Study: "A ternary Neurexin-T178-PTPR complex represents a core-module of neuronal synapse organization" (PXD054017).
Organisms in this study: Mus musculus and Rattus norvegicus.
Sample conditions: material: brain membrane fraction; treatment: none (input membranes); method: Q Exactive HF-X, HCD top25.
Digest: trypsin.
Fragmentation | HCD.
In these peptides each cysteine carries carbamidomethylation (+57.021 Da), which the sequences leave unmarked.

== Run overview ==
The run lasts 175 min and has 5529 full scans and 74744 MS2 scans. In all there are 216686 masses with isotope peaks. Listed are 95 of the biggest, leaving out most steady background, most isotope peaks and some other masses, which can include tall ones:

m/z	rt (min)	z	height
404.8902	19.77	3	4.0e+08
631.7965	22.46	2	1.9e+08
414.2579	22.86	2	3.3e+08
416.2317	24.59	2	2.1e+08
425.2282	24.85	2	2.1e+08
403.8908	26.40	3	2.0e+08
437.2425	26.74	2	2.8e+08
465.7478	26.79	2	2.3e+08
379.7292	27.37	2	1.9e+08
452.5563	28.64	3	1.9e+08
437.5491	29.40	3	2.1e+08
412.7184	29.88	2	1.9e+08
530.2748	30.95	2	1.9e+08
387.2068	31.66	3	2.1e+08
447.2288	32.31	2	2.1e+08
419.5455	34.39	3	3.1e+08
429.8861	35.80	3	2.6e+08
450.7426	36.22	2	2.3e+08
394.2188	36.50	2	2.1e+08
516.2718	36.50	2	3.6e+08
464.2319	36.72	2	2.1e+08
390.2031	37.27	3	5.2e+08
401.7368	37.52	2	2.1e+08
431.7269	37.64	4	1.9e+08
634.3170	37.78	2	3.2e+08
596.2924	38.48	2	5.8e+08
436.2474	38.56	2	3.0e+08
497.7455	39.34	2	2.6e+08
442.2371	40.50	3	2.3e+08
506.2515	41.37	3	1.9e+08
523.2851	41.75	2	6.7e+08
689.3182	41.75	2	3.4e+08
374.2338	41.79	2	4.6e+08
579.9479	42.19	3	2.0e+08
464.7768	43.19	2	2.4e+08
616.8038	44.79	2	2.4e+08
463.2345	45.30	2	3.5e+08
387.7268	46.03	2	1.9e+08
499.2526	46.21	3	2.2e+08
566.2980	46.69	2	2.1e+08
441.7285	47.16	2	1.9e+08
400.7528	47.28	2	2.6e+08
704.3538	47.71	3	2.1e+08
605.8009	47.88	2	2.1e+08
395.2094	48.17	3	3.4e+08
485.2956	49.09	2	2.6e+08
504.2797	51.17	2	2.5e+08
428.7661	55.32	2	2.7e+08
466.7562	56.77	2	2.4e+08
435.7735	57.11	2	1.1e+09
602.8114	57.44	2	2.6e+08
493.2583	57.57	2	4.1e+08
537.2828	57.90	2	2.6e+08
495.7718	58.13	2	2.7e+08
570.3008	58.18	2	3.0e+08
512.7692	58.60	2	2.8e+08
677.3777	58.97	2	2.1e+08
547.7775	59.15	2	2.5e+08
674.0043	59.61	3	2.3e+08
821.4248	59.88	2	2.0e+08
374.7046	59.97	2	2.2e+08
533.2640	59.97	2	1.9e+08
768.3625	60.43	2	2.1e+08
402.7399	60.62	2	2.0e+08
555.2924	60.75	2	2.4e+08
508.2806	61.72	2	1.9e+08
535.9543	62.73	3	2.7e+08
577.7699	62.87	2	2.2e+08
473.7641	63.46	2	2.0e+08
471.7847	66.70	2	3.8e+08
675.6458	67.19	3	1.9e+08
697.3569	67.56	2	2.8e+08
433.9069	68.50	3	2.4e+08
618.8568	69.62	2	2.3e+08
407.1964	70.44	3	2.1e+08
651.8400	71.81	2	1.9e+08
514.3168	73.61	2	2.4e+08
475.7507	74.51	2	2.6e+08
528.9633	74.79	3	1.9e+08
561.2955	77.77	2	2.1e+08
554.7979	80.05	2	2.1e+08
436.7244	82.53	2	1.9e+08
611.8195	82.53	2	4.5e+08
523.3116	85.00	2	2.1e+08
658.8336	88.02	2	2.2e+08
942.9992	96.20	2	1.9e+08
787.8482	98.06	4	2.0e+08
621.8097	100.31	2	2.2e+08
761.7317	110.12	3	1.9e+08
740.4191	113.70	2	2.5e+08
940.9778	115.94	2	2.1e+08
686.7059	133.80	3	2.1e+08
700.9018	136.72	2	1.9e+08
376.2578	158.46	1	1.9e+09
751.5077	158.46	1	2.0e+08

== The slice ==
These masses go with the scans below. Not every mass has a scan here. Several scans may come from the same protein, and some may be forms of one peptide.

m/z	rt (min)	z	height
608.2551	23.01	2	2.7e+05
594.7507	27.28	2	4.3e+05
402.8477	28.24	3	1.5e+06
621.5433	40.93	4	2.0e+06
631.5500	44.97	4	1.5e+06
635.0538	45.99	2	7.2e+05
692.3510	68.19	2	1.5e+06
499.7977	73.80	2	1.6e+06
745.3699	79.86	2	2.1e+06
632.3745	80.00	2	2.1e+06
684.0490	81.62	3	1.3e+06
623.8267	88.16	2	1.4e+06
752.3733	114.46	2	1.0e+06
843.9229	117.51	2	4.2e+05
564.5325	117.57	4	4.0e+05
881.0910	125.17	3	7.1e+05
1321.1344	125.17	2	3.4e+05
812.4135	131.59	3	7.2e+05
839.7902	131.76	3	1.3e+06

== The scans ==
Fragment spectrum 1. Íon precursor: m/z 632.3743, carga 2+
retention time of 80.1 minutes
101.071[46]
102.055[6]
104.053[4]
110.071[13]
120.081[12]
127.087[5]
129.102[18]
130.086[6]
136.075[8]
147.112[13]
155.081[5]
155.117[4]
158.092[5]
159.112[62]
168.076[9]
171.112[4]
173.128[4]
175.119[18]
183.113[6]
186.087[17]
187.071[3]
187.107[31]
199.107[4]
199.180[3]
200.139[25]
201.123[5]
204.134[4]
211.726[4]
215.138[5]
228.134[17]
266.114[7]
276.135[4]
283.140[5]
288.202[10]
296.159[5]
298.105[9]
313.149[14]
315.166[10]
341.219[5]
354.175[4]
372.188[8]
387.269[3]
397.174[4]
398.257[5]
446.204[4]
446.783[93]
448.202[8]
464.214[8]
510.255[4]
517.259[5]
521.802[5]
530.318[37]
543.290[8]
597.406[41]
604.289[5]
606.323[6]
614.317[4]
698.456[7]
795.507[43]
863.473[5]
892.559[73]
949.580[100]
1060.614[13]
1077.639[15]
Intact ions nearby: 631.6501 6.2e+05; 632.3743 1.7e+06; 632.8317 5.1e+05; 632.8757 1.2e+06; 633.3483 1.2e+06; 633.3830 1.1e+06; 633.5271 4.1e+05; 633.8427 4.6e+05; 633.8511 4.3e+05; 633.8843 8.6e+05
Matched peaks: 175.119 (y1 +R), 288.202 (y2 +L), 387.269 (y3 +V), 597.406 (y5 +PL), 698.456 (y6 +T), 795.507 (y7 +P), 398.257 (y7^2+), 892.559 (y8 +P), 446.783 (y8^2+), 949.580 (y9 +G), 1077.639 (y10 +Q), 187.107 (b2 +SV), 315.166 (b3 +Q), 372.188 (b4 +G), 158.092 (y1-NH3), 341.219 (y6-NH3^2+), 1060.614 (y10-NH3), 530.318 (y10-H2O^2+), 354.175 (b4-H2O), 159.112 (a2), 127.087 (int. GP-CO), 155.081 (int. GP), 171.112 (int. PT-CO), 186.087 (int. QG), 199.107 (int. PT), 200.139 (int. VQ-CO), 228.134 (int. VQ), 283.140 (int. QGP), 296.159 (int. PPT), 101.071 (imm. Q)
Rank 1: SVQGPPTPLVLR
Confidence: 99%
Alternatives: none
From: Contactin-6 (Cntn6, Q9JMB8)

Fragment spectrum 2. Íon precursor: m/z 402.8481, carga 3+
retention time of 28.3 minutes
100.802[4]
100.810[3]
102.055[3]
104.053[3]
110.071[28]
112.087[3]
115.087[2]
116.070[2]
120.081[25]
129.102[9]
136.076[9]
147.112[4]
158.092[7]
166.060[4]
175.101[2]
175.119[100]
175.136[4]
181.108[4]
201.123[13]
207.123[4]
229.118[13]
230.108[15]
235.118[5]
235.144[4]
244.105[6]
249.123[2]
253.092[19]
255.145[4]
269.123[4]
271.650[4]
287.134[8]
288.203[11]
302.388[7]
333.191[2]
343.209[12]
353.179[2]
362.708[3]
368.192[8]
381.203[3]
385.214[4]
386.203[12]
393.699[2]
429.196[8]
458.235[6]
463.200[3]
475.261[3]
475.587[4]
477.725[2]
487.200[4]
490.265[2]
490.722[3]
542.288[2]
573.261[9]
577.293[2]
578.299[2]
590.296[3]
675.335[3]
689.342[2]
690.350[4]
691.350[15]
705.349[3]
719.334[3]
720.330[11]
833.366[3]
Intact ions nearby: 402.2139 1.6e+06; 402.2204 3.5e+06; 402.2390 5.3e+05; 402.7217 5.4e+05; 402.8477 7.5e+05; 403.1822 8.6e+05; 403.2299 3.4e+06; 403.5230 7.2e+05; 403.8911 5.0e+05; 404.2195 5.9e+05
Matched peaks: 175.119 (y1 +R), 343.209 (y3 +AP), 458.235 (y4 +D), 573.261 (y5 +D), 287.134 (y5^2+), 720.330 (y6 +F), 429.196 (y7^2+ +H), 477.725 (y8^2+ +P), 253.092 (b2 +HD), 487.200 (b4 +PH), 244.105 (b4^2+), 158.092 (y1-NH3), 255.145 (y2-NH3), 207.123 (int. PH-CO), 235.118 (int. PH), 110.071 (imm. H), 112.087 (imm. R-NH3), 120.081 (imm. F)
Rank 1: HDPHFDDAPR
Confidence: 99%
Alternatives: none
From: Voltage-dependent calcium channel beta subunit-associated regulatory protein (Cbarp, Q66L44)

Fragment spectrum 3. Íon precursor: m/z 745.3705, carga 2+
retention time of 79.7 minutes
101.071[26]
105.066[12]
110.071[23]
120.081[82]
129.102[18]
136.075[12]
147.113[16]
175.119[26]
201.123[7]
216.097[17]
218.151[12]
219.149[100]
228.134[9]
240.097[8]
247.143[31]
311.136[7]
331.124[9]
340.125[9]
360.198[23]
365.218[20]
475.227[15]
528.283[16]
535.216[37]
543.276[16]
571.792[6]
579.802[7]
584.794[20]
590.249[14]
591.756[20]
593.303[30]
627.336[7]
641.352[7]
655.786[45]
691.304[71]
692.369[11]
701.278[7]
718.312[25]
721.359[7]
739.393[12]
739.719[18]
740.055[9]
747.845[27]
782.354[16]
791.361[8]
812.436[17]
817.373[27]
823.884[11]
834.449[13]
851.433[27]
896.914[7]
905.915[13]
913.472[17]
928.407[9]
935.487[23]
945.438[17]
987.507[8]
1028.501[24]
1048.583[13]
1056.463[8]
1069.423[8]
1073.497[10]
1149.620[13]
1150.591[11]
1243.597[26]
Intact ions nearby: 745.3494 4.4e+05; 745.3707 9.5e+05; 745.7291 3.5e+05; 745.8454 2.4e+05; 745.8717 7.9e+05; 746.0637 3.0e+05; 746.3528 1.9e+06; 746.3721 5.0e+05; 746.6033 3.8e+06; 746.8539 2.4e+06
Matched peaks: 147.113 (y1 +K), 218.151 (y2 +A), 365.218 (y3 +F), 528.283 (y4 +Y), 812.436 (y7 +GNL), 913.472 (y8 +T), 1028.501 (y9 +D), 1243.597 (y11 +SQ), 247.143 (b2 +FV), 129.102 (y1-H2O), 201.123 (y2-NH3), 718.312 (b7-NH3), 945.438 (b9-NH3), 219.149 (a2), 331.124 (int. SQD), 101.071 (imm. Q), 120.081 (imm. F), 136.075 (imm. Y)
Rank 1: FVSQDTGNLYFAK
Confidence: 99%
Alternatives: none
From: Contactin-6 (Cntn6, Q9JMB8)
Looks chimeric with: RHCAYEHDIQALSTQVQQVQDDGQR, charge 4, m/z 746.35; its peaks: 175.119 (y1), 360.198 (y3), 475.227 (y4), 590.249 (y5), 817.373 (y7), 1069.423 (b8), 1073.497 (y9)

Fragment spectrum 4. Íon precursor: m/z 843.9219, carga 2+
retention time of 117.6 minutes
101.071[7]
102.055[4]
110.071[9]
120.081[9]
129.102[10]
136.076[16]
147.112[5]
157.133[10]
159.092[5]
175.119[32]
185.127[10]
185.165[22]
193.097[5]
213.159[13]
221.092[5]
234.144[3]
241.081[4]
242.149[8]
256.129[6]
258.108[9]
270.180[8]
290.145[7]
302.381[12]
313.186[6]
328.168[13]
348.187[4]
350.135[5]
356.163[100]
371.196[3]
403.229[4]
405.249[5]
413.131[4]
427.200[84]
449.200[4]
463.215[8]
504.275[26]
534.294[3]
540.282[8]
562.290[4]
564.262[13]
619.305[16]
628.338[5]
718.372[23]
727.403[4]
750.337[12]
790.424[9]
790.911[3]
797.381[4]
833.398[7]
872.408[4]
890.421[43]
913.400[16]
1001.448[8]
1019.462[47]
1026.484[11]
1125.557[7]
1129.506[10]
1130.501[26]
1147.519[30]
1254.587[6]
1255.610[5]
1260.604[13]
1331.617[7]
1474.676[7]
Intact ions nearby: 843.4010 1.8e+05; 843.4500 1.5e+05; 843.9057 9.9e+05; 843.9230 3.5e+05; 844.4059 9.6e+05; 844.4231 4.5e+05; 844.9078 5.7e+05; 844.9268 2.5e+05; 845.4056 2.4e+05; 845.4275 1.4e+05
Matched peaks: 147.112 (y1 +K), 234.144 (y2 +S), 348.187 (y3 +N), 463.215 (y4 +D), 564.262 (y5 +T), 750.337 (y6 +W), 913.400 (y7 +Y), 1026.484 (y8 +L), 1125.557 (y9 +V), 1254.587 (y10 +E), 1474.676 (y12 +GY), 213.159 (b2 +VL), 270.180 (b3 +G), 562.290 (b5 +YE), 129.102 (y1-H2O), 185.165 (a2), 534.294 (a5), 350.135 (int. GYE), 449.200 (int. GYEV), 102.055 (imm. E), 136.076 (imm. Y), 159.092 (imm. W), 1255.610 (y10 isotope)
Rank 1: VLGYEVLYWTDNSK
Confidence: 99%
Alternatives: none
From: Contactin-6 (Cntn6, Q9JMB8)

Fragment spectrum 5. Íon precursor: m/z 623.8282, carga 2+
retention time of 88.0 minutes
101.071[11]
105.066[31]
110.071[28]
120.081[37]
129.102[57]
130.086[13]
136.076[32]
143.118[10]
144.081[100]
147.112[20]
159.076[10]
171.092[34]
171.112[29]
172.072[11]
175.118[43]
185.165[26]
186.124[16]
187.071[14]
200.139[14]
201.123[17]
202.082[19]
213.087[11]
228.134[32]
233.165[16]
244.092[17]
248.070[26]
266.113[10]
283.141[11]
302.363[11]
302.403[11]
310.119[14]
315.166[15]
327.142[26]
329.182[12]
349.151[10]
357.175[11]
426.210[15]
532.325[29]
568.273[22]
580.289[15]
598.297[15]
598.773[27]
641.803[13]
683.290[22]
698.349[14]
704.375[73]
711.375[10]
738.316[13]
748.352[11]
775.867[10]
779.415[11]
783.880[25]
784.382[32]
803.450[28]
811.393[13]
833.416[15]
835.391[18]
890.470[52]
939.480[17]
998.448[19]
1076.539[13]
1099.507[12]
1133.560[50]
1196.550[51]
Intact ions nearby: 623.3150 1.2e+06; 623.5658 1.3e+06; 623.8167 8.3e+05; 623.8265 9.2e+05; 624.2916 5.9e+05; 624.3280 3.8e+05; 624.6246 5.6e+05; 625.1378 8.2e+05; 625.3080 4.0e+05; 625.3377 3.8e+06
Matched peaks: 175.118 (y1 +R), 532.325 (y4 +LMI), 704.375 (y6 +GD), 803.450 (y7 +V), 890.470 (y8 +S), 1076.539 (y10 +GE), 1133.560 (y11 +G), 171.112 (b2 +IG), 228.134 (b3 +G), 357.175 (b4 +E), 143.118 (a2), 200.139 (a3), 329.182 (a4), 244.092 (int. GGE)
Rank 1: IGGESVGDLMIR
Confidence: 99%
Alternatives: none
From: Contactin-6 (Cntn6, Q9JMB8)
Looks chimeric with: SCLSNLPTYSGHFTMR, charge 3, m/z 624.29; its peaks: 248.070 (b2), 748.352 (y6), 835.391 (y7), 998.448 (y8), 1099.507 (y9), 1196.550 (y10)

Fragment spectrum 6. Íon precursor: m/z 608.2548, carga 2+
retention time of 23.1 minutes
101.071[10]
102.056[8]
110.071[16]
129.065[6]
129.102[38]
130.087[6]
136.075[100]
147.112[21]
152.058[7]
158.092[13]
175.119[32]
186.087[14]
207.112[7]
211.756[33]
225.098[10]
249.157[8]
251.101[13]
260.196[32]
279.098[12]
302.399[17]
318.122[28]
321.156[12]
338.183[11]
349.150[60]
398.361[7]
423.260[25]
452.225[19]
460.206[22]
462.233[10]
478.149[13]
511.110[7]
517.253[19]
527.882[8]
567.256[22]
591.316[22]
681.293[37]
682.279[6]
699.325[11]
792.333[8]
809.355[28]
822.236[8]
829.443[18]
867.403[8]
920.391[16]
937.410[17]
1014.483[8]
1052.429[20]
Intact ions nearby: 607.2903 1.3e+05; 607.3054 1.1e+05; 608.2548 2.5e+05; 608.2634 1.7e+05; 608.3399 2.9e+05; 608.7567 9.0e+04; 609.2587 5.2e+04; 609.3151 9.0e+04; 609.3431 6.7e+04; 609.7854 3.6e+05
Matched peaks: 175.119 (y1 +R), 338.183 (y2 +Y), 452.225 (y3 +N), 567.256 (y4 +D), 681.293 (y5 +N), 809.355 (y6 +Q), 937.410 (y7 +Q), 1052.429 (y8 +D), 279.098 (b2 +YD), 158.092 (y1-NH3), 321.156 (y2-NH3), 792.333 (y6-NH3), 920.391 (y7-NH3), 460.206 (y7-H2O^2+), 251.101 (a2), 101.071 (imm. Q), 136.075 (imm. Y)
Rank 1: YDQQNDNYR
Confidence: 99%
Alternatives: none
From: GTPase-activating Rap/Ran-GAP domain-like protein 3 (Garnl3, Q3V0G7)

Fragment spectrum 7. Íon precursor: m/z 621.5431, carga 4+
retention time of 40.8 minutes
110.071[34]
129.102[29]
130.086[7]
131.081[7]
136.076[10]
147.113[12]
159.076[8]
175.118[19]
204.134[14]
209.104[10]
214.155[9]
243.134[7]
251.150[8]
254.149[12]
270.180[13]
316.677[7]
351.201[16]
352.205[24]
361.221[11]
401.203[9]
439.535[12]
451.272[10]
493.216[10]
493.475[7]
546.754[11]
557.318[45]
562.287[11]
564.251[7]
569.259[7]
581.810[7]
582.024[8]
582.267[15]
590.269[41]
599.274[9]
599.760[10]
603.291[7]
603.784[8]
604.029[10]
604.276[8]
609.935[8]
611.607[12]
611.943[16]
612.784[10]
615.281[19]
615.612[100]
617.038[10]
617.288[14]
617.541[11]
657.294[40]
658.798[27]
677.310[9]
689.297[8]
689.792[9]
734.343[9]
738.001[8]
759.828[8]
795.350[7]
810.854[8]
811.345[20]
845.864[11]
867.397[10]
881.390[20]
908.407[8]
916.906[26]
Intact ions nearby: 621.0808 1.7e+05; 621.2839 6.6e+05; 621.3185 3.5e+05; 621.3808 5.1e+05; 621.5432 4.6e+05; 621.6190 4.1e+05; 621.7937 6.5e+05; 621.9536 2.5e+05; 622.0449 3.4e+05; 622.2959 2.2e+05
Matched peaks: 175.118 (y1 +R), 361.221 (y3 +SV), 316.677 (y5^2+ +RD), 546.754 (y10^2+), 590.269 (y11^2+ +S), 658.798 (y12^2+ +H), 439.535 (y12^3+), 759.828 (y14^2+ +SD), 795.350 (y15^2+ +A), 845.864 (y16^2+ +T), 564.251 (y16^3+), 881.390 (y17^2+ +A), 916.906 (y18^2+ +A), 611.607 (y18^3+), 657.294 (y19^3+ +H), 738.001 (y21^3+ +EL), 582.024 (y22^4+ +L), 603.784 (y23^4+ +S), 159.076 (b2 +AS), 401.203 (b4 +LE), 254.149 (b3-H2O), 131.081 (a2), 617.038 (parent-H2O^4+), 617.288 (parent-NH3^4+), 110.071 (imm. H), 582.267 (y22^4+ isotope), 604.029 (y23^4+ isotope), 604.276 (y23^4+ 2nd isotope), 611.943 (y18^3+ isotope), 617.541 (parent-NH3^4+ isotope)
Rank 1: ASLELHAATASDHSSSGNDRDSVR
Confidence: 99%
Alternatives: none
From: Voltage-dependent calcium channel beta subunit-associated regulatory protein (Cbarp, Q66L44)

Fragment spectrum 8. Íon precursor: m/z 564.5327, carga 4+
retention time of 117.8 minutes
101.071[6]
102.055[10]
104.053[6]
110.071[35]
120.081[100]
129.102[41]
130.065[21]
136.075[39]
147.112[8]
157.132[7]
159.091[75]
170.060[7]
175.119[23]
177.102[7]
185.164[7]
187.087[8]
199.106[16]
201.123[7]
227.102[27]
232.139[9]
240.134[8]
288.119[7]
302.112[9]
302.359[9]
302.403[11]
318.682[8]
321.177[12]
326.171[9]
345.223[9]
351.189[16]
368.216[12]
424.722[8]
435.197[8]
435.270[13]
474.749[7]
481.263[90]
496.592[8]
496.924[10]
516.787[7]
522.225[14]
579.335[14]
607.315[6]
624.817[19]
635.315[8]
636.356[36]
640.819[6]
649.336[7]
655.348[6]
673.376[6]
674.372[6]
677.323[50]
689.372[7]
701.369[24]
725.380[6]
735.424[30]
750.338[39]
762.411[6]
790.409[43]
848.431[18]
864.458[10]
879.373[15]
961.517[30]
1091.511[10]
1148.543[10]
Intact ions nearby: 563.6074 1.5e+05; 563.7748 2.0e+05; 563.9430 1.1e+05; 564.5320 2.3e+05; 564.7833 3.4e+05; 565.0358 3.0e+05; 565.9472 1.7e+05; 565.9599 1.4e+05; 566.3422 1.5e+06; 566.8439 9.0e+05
Matched peaks: 175.119 (y1 +R), 435.270 (y3 +FL), 701.369 (y5 +HE), 351.189 (y5^2+), 848.431 (y6 +F), 424.722 (y6^2+), 961.517 (y7 +L), 481.263 (y7^2+), 321.177 (y7^3+), 516.787 (y8^2+ +A), 624.817 (y10^2+ +TD), 435.197 (b3 +RDY), 522.225 (b4 +S), 635.315 (b5 +I), 750.338 (b6 +D), 879.373 (b7 +E), 1091.511 (b9-NH3), 607.315 (a5), 201.123 (int. SI), 288.119 (int. TDA), 102.055 (imm. E), 110.071 (imm. H), 120.081 (imm. F), 136.075 (imm. Y)
Rank 1: RDYSIDEKTDALFHEFLR
Confidence: 99%
Alternatives: none
From: Voltage-dependent calcium channel beta subunit-associated regulatory protein (Cbarp, Q66L44)

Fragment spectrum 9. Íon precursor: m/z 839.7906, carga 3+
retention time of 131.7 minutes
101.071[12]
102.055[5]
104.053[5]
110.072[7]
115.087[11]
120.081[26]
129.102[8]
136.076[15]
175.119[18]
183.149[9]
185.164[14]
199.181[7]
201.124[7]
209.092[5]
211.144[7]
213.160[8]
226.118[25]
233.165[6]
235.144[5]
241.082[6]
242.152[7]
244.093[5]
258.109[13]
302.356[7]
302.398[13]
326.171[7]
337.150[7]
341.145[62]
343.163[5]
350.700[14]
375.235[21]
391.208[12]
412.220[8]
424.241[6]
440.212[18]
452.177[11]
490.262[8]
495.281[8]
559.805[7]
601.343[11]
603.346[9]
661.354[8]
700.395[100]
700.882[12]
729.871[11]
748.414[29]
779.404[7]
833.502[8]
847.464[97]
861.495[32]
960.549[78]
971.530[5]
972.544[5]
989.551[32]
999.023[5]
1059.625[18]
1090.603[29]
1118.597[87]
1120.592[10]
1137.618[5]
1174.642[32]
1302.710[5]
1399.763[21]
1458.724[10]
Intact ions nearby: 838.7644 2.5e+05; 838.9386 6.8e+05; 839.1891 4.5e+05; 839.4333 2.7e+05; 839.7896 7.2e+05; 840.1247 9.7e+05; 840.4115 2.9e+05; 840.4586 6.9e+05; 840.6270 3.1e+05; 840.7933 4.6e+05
Matched peaks: 175.119 (y1 +R), 375.235 (y3 +LS), 490.262 (y4 +D), 603.346 (y5 +L), 700.395 (y6 +P), 350.700 (y6^2+), 847.464 (y7 +F), 424.241 (y7^2+), 960.549 (y8 +I), 1059.625 (y9 +V), 1174.642 (y10 +D), 1302.710 (y11 +Q), 1399.763 (y12 +P), 391.208 (b3 +FSR), 601.343 (b5 +PI), 748.414 (b6 +F), 861.495 (b7 +I), 989.551 (b8 +Q), 495.281 (b8^2+), 1118.597 (b9 +E), 559.805 (b9^2+), 1458.724 (b12 +PQD), 729.871 (b12^2+), 779.404 (b13^2+ +V), 833.502 (a7), 1090.603 (a9), 183.149 (int. PI-CO), 185.164 (int. VI-CO), 201.124 (int. LS), 211.144 (int. PI), 213.160 (int. VI), 226.118 (int. PQ), 242.152 (int. IQ), 244.093 (int. QD), 258.109 (int. QE), 326.171 (int. PLD), 341.145 (int. PQD), 343.163 (int. QDV), 440.212 (int. PQDV), 101.071 (imm. Q), 102.055 (imm. E), 120.081 (imm. F)
Rank 1: FSRPIFIQEPQDVIFPLDLSR
Confidence: 99%
Alternatives: none
From: Contactin-6 (Cntn6, Q9JMB8)

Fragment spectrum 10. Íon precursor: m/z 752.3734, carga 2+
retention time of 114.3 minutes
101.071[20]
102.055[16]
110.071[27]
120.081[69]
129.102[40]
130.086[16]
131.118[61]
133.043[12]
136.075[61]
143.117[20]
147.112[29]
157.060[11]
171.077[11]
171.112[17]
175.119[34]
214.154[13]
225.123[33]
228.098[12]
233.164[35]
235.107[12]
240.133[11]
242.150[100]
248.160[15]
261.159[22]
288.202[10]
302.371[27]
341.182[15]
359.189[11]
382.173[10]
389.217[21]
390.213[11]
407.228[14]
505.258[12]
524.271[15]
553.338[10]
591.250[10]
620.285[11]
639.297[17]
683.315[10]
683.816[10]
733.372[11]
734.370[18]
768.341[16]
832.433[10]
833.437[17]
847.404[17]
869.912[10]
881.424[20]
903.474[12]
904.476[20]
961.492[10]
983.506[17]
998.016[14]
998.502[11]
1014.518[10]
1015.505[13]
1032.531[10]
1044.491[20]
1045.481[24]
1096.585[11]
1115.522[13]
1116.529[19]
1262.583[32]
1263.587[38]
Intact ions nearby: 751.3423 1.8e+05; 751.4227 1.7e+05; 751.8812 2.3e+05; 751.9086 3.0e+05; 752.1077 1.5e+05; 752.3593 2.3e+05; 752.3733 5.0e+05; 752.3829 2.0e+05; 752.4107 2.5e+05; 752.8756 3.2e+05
Matched peaks: 147.112 (y1 +K), 248.160 (y2 +T), 524.271 (y4 +FE), 639.297 (y5 +D), 768.341 (y6 +E), 881.424 (y7 +I), 1044.491 (y8 +Y), 1115.522 (y9 +A), 1262.583 (y10 +F), 242.150 (b2 +LQ), 389.217 (b3 +F), 129.102 (y1-H2O), 130.086 (y1-NH3), 359.189 (y3-H2O), 225.123 (b2-NH3), 214.154 (a2), 382.173 (int. FAY), 101.071 (imm. Q), 102.055 (imm. E), 120.081 (imm. F), 136.075 (imm. Y), 1045.481 (y8 isotope), 1263.587 (y10 isotope)
Rank 1: LQFAYIEDFETK
Confidence: 99%
Alternatives: none
From: Contactin-6 (Cntn6, Q9JMB8)
Looks chimeric with: GLSTLQAVLDSAAEK, charge 2, m/z 751.91; its peaks: 171.112 (b2), 505.258 (y5), 620.285 (y6), 733.372 (y7), 832.433 (y8), 903.474 (y9)

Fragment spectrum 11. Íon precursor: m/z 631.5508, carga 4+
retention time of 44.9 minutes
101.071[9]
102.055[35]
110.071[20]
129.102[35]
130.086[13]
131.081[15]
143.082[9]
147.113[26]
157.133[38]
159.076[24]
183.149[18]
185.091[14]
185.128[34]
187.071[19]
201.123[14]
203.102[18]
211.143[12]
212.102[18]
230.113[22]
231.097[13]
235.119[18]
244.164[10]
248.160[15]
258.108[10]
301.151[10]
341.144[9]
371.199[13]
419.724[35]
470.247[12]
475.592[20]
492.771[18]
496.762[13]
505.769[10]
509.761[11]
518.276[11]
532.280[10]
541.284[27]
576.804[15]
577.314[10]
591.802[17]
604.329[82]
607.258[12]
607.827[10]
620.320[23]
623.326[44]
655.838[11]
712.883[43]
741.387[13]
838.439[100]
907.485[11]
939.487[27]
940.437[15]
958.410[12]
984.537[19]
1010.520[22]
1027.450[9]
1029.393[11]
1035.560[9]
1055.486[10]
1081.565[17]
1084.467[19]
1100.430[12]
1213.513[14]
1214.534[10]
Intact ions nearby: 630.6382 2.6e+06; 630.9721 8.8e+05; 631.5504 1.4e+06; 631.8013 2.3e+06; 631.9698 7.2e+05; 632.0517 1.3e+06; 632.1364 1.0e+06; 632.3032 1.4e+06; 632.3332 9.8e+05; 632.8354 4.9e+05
Matched peaks: 147.113 (y1 +K), 604.329 (y6), 741.387 (y7 +H), 371.199 (y7^2+), 838.439 (y8 +P), 419.724 (y8^2+), 939.487 (y9 +T), 470.247 (y9^2+), 1010.520 (y10 +A), 505.769 (y10^2+), 1081.565 (y11 +A), 541.284 (y11^2+), 576.804 (y12^2+ +A), 620.320 (y13^2+ +S), 655.838 (y14^2+ +A), 185.128 (b2 +IA), 1027.450 (b9), 1084.467 (b10 +G), 1213.513 (b11 +E), 607.258 (b11^2+), 129.102 (y1-H2O), 130.086 (y1-NH3), 496.762 (y10-H2O^2+), 532.280 (y11-H2O^2+), 157.133 (a2), 131.081 (int. AS-CO), 143.082 (int. AA), 159.076 (int. AS), 185.091 (int. TT-H2O), 187.071 (int. GE), 203.102 (int. TT), 212.102 (int. ASA-H2O), 230.113 (int. ASA), 235.119 (int. PH), 258.108 (int. GEA), 301.151 (int. ASAA), 102.055 (imm. E), 110.071 (imm. H), 577.314 (y12^2+ isotope), 1214.534 (b11 isotope)
Rank 1: IATIHECDSGEASAAATPHPATTSK
Confidence: 99%
Alternatives: none
From: Voltage-dependent calcium channel beta subunit-associated regulatory protein (Cbarp, Q66L44)

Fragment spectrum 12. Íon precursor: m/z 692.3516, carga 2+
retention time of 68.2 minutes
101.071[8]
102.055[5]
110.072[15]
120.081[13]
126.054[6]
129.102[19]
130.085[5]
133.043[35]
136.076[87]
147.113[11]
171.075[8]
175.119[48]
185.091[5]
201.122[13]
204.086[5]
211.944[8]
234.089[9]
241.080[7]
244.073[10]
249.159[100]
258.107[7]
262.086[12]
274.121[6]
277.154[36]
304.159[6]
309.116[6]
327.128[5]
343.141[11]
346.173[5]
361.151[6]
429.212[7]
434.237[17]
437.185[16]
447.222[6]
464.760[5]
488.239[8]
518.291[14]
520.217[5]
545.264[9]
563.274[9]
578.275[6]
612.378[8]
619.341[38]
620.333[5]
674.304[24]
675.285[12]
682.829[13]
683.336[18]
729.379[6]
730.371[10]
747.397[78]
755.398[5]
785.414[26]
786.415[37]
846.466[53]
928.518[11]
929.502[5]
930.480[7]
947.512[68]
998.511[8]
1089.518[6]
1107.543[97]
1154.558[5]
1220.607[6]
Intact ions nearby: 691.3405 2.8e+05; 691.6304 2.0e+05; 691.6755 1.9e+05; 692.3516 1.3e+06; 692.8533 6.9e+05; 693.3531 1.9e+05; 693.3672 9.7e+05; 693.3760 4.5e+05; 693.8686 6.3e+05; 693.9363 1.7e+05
Matched peaks: 175.119 (y1 +R), 304.159 (y2 +E), 518.291 (y4 +TL), 619.341 (y5 +T), 747.397 (y6 +Q), 846.466 (y7 +V), 947.512 (y8 +T), 1107.543 (y9 +C), 277.154 (b2 +YL), 437.185 (b3 +C), 730.371 (y6-NH3), 929.502 (y8-H2O), 930.480 (y8-NH3), 545.264 (y9-H2O^2+), 520.217 (b4-H2O), 249.159 (a2), 201.122 (int. TV), 234.089 (int. CT-CO), 244.073 (int. CT-H2O), 262.086 (int. CT), 274.121 (int. LC), 343.141 (int. CTV-H2O), 361.151 (int. CTV), 101.071 (imm. Q), 102.055 (imm. E), 133.043 (imm. C(cam)), 136.076 (imm. Y), 620.333 (y5 isotope)
Rank 1: YLCTVQTTLER
Confidence: 99%
Alternatives: none
From: Contactin-6 (Cntn6, Q9JMB8)

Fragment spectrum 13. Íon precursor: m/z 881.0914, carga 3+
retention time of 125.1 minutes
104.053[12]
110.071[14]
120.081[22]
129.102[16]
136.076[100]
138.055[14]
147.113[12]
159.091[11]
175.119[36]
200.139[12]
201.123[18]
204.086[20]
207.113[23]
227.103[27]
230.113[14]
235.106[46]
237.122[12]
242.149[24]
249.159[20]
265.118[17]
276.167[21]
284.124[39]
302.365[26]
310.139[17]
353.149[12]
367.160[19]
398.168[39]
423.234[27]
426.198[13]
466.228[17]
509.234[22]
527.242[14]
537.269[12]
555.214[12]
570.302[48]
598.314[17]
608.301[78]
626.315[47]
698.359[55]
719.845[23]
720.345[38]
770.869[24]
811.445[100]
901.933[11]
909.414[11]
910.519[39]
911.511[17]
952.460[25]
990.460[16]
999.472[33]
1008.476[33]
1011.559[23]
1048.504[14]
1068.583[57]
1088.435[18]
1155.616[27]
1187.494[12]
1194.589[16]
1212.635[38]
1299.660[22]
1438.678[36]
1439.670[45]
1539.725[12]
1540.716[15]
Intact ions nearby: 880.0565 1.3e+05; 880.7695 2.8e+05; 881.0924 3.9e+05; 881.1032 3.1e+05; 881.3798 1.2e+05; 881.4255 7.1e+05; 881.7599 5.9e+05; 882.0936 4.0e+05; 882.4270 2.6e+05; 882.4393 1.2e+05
Matched peaks: 175.119 (y1 +R), 276.167 (y2 +T), 423.234 (y3 +F), 570.302 (y4 +F), 698.359 (y5 +Q), 811.445 (y6 +L), 910.519 (y7 +V), 1011.559 (y8 +T), 1068.583 (y9 +G), 1155.616 (y10 +S), 1212.635 (y11 +G), 1299.660 (y12 +S), 1008.476 (y20^2+), 426.198 (b5), 527.242 (b6 +T), 626.315 (b7 +V), 598.314 (y11-NH3^2+), 999.472 (y20-H2O^2+), 509.234 (b6-H2O), 608.301 (b7-H2O), 201.123 (int. TV), 227.103 (int. PE), 242.149 (int. LQ), 284.124 (int. GPE), 104.053 (imm. M), 120.081 (imm. F), 911.511 (y7 isotope)
Rank 1: AAGPETVPGEMGTGSSGSGTVLQFFTR
Confidence: 99%
Alternatives: none
From: Voltage-dependent calcium channel beta subunit-associated regulatory protein (Cbarp, Q66L44)

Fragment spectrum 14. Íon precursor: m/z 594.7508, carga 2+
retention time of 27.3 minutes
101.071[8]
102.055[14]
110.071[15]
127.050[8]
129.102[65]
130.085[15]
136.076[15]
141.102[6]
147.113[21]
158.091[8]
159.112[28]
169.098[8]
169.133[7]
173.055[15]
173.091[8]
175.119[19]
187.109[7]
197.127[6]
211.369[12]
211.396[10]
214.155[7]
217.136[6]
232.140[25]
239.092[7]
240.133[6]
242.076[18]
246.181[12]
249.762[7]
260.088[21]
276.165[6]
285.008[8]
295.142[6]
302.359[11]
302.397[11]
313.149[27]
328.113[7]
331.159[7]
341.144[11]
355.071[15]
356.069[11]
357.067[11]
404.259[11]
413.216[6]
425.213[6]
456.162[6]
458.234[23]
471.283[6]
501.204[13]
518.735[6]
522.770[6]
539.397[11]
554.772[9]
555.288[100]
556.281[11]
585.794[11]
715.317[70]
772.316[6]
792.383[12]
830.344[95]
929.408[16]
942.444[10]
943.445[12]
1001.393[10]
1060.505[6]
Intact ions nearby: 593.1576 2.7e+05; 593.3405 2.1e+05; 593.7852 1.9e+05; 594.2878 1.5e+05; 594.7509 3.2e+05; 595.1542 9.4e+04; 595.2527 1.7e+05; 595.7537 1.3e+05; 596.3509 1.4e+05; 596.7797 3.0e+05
Matched peaks: 175.119 (y1 +R), 232.140 (y2 +G), 458.234 (y4 +PE), 555.288 (y5 +P), 715.317 (y6 +C), 830.344 (y7 +D), 929.408 (y8 +V), 173.055 (b2 +GD), 260.088 (b3 +S), 158.091 (y1-NH3), 242.076 (b3-H2O), 341.144 (b4-H2O), 159.112 (int. SV-CO), 169.098 (int. SV-H2O), 187.109 (int. SV), 102.055 (imm. E)
Rank 1: GDSVDCPPEGR
Confidence: 99%
Alternatives: none
From: Voltage-dependent calcium channel beta subunit-associated regulatory protein (Cbarp, Q66L44)

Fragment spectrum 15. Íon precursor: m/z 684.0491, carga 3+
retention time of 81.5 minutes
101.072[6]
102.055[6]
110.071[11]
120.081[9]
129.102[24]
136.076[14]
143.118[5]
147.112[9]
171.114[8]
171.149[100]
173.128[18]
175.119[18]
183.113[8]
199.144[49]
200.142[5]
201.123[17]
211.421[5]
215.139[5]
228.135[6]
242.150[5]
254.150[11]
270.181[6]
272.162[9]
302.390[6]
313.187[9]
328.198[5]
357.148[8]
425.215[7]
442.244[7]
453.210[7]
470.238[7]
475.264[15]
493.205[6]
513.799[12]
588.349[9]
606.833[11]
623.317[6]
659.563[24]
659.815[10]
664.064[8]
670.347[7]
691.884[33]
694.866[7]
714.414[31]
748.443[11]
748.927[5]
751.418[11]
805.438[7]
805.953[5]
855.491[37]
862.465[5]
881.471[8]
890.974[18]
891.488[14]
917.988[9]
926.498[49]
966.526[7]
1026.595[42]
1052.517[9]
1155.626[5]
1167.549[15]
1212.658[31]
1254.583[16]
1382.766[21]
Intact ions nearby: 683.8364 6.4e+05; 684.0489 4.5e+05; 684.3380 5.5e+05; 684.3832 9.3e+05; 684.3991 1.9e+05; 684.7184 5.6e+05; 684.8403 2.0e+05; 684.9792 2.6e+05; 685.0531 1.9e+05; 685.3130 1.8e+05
Matched peaks: 175.119 (y1 +R), 714.414 (y6), 1026.595 (y9 +PSK), 513.799 (y9^2+), 1155.626 (y10 +E), 1212.658 (y11 +G), 606.833 (y11^2+), 1382.766 (y13 +GI), 691.884 (y13^2+), 862.465 (y16^2+ +NNI), 890.974 (y17^2+ +G), 926.498 (y18^2+ +A), 199.144 (b2 +VV), 270.181 (b3 +A), 917.988 (y18-NH3^2+), 171.149 (a2), 143.118 (int. VA-CO), 171.114 (int. VA), 200.142 (int. NI-CO), 228.135 (int. NI), 313.187 (int. PSK), 357.148 (int. AGNN), 102.055 (imm. E), 891.488 (y17^2+ isotope)
Rank 1: VVAGNNIGIGEPSKPSELLR
Confidence: 99%
Alternatives: none
From: Contactin-6 (Cntn6, Q9JMB8)

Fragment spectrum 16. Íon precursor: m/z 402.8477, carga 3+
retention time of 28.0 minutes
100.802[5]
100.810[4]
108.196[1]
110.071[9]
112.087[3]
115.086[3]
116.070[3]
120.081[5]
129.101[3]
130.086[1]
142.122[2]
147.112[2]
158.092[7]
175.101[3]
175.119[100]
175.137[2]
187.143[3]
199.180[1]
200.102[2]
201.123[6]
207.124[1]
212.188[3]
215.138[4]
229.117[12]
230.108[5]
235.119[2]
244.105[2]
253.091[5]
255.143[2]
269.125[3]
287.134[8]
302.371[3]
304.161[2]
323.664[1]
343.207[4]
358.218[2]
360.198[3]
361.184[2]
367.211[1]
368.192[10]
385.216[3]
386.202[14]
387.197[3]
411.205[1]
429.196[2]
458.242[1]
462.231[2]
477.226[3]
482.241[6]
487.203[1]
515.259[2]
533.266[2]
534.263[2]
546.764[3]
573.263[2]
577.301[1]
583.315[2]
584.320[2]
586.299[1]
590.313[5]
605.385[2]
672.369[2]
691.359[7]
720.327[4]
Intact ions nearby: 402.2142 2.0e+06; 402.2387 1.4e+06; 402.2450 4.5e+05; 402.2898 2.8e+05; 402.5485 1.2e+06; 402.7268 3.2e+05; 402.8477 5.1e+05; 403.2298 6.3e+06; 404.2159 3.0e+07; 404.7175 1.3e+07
Same precursor as scan 2 and at about the same time. Shared peaks include scan 2's b4, b4^2+, y1, y3, y5, y5^2+, y6 and y7^2+.
Matched peaks: 175.119 (y1 +R), 343.207 (y3 +AP), 573.263 (y5 +DD), 287.134 (y5^2+), 720.327 (y6 +F), 429.196 (y7^2+ +H), 253.091 (b2 +HD), 487.203 (b4 +PH), 244.105 (b4^2+), 158.092 (y1-NH3), 255.143 (y2-NH3), 207.124 (int. PH-CO), 235.119 (int. PH), 110.071 (imm. H), 112.087 (imm. R-NH3), 120.081 (imm. F)
Rank 1: HDPHFDDAPR
Confidence: 99%
Alternatives: none
From: Voltage-dependent calcium channel beta subunit-associated regulatory protein (Cbarp, Q66L44)

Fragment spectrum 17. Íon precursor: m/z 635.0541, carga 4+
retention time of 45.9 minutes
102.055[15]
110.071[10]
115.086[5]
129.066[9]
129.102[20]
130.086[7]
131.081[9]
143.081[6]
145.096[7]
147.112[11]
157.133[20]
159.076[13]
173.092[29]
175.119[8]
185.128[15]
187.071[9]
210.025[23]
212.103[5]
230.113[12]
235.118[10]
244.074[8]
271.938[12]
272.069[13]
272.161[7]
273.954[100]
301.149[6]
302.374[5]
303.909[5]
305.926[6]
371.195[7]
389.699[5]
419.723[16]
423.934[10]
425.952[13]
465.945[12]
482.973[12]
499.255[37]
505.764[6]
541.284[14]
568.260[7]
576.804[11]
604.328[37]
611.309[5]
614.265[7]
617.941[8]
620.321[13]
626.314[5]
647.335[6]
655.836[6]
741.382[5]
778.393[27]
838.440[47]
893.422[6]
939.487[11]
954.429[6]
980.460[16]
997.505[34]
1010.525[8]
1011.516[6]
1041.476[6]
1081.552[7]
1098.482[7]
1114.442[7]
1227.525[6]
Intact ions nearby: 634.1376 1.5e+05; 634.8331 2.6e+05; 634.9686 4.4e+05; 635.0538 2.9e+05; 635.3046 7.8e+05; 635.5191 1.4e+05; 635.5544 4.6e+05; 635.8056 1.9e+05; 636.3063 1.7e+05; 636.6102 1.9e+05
Matched peaks: 147.112 (y1 +K), 604.328 (y6), 741.382 (y7 +H), 371.195 (y7^2+), 838.440 (y8 +P), 419.723 (y8^2+), 939.487 (y9 +T), 1010.525 (y10 +A), 505.764 (y10^2+), 1081.552 (y11 +A), 541.284 (y11^2+), 576.804 (y12^2+ +A), 620.321 (y13^2+ +S), 655.836 (y14^2+ +A), 185.128 (b2 +IA), 954.429 (b8), 1098.482 (b10 +SG), 1227.525 (b11 +E), 614.265 (b11^2+), 129.102 (y1-H2O), 130.086 (y1-NH3), 611.309 (y13-H2O^2+), 157.133 (a2), 212.103 (int. ASA-H2O), 230.113 (int. ASA), 301.149 (int. ASAA), 102.055 (imm. E), 110.071 (imm. H), 1011.516 (y10 isotope)
Rank 1: IATIHECD(+14.02)SGEASAAATPHPATTSK
Confidence: 45%
Alternatives: IATIHE(+14.02)CDSGEASAAATPHPATTSK 40%; something else 15%
Same sequence; the site is what is uncertain.
From: Voltage-dependent calcium channel beta subunit-associated regulatory protein (Cbarp, Q66L44)

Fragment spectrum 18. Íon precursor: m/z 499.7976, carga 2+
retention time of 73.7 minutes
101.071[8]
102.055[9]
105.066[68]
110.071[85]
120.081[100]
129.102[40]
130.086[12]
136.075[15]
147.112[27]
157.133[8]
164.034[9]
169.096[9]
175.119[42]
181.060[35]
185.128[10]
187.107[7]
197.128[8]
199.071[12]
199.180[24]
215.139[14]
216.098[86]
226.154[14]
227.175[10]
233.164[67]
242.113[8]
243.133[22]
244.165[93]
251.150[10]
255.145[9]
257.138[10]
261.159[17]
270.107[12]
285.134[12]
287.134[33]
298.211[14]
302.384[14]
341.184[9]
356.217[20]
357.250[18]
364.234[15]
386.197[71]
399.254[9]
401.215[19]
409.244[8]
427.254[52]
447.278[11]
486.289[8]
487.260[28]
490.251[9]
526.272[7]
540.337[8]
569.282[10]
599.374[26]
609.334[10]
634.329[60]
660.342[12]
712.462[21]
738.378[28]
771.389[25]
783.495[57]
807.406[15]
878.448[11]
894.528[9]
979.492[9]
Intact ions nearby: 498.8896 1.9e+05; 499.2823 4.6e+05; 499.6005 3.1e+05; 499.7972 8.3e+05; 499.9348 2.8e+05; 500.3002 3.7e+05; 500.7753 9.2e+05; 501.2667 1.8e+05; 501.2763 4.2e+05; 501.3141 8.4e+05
Matched peaks: 147.112 (y1 +K), 244.165 (y2 +P), 357.250 (y3 +I), 486.289 (y4 +E), 599.374 (y5 +L), 712.462 (y6 +I), 783.495 (y7 +A), 216.098 (b2 +SQ), 287.134 (b3 +A), 129.102 (y1-H2O), 130.086 (y1-NH3), 226.154 (y2-H2O), 894.528 (y8-NH3), 447.278 (y8-H2O^2+), 199.071 (b2-NH3), 270.107 (b3-NH3), 298.211 (int. AIL), 356.217 (int. ILE), 427.254 (int. AILE), 101.071 (imm. Q), 102.055 (imm. E)
Rank 1: SQAILEIPK
Confidence: 99%
Alternatives: none
From: Contactin-6 (Cntn6, Q9JMB8)

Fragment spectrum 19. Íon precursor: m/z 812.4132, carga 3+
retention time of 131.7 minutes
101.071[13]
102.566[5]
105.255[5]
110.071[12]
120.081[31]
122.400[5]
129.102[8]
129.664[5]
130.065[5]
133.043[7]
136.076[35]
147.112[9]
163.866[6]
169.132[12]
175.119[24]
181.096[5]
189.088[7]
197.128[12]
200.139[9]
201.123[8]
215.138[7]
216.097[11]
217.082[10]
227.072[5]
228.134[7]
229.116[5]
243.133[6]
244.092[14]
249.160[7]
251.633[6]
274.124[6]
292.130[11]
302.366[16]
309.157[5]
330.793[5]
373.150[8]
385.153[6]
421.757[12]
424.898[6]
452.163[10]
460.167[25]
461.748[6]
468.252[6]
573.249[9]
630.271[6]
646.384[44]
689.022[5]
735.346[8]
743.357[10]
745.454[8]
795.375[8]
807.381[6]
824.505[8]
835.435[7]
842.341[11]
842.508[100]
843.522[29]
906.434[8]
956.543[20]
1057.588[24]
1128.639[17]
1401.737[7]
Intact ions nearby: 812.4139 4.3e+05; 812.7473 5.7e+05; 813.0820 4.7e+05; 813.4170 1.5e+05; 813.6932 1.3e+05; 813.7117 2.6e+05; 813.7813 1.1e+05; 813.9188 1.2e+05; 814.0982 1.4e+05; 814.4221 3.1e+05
Matched peaks: 175.119 (y1 +R), 646.384 (y6), 745.454 (y7 +V), 842.508 (y8 +P), 421.757 (y8^2+), 956.543 (y9 +N), 1057.588 (y10 +T), 1128.639 (y11 +A), 1401.737 (y13 +CL), 217.082 (b2 +TD), 460.167 (b4 +QD), 573.249 (b5 +I), 630.271 (b6 +G), 743.357 (b7 +I), 824.505 (y8-H2O), 189.088 (a2), 169.132 (int. PV-CO), 197.128 (int. PV), 201.123 (int. LS), 215.138 (int. TI), 216.097 (int. TN), 229.116 (int. DI), 244.092 (int. DQ), 274.124 (int. CL), 292.130 (int. YQ), 452.163 (int. YQC), 101.071 (imm. Q), 133.043 (imm. C(cam)), 136.076 (imm. Y), 843.522 (y8 isotope)
Rank 1: TDQDIGIYQCLATNPVGTILSR
Confidence: 99%
Alternatives: none
From: Contactin-6 (Cntn6, Q9JMB8)

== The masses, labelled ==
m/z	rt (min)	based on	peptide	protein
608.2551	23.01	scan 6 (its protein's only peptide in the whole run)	YDQQNDNYR	Garnl3 (rests on one peptide)
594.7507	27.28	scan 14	GDSVDCPPEGR	Cbarp
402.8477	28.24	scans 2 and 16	HDPHFDDAPR	Cbarp
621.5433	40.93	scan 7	ASLELHAATASDHSSSGNDRDSVR	Cbarp
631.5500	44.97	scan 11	IATIHECDSGEASAAATPHPATTSK	Cbarp
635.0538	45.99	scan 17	IATIHECD(+14.02)SGEASAAATPHPATTSK (site uncertain)	Cbarp
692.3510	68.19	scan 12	YLCTVQTTLER	Cntn6
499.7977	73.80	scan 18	SQAILEIPK	Cntn6
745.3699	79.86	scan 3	FVSQDTGNLYFAK	Cntn6
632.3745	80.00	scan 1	SVQGPPTPLVLR	Cntn6
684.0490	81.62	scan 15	VVAGNNIGIGEPSKPSELLR	Cntn6
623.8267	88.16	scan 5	IGGESVGDLMIR	Cntn6
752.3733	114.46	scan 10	LQFAYIEDFETK	Cntn6
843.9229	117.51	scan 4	VLGYEVLYWTDNSK	Cntn6
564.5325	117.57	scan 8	RDYSIDEKTDALFHEFLR	Cbarp
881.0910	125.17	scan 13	AAGPETVPGEMGTGSSGSGTVLQFFTR	Cbarp
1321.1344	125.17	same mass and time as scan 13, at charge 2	AAGPETVPGEMGTGSSGSGTVLQFFTR	Cbarp
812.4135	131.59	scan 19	TDQDIGIYQCLATNPVGTILSR	Cntn6
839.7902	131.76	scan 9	FSRPIFIQEPQDVIFPLDLSR	Cntn6

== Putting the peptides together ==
- Scans 1, 3, 4, 5, 9, 10, 12, 15, 18 and 19: 10 peptides of Contactin-6 (Cntn6, Q9JMB8). These scans cover residues 23-43, 91-112, 116-127, 173-185, 206-217, 278-286, 554-565, 575-585, 675-694 and 835-848 of its 1028 residues.
- Scans 2, 7, 8, 11, 13, 14, 16 and 17: 6 peptides of Voltage-dependent calcium channel beta subunit-associated regulatory protein (Cbarp, Q66L44). These scans cover residues 174-198, 258-284, 431-454, 534-561 and 608-618 of its 698 residues.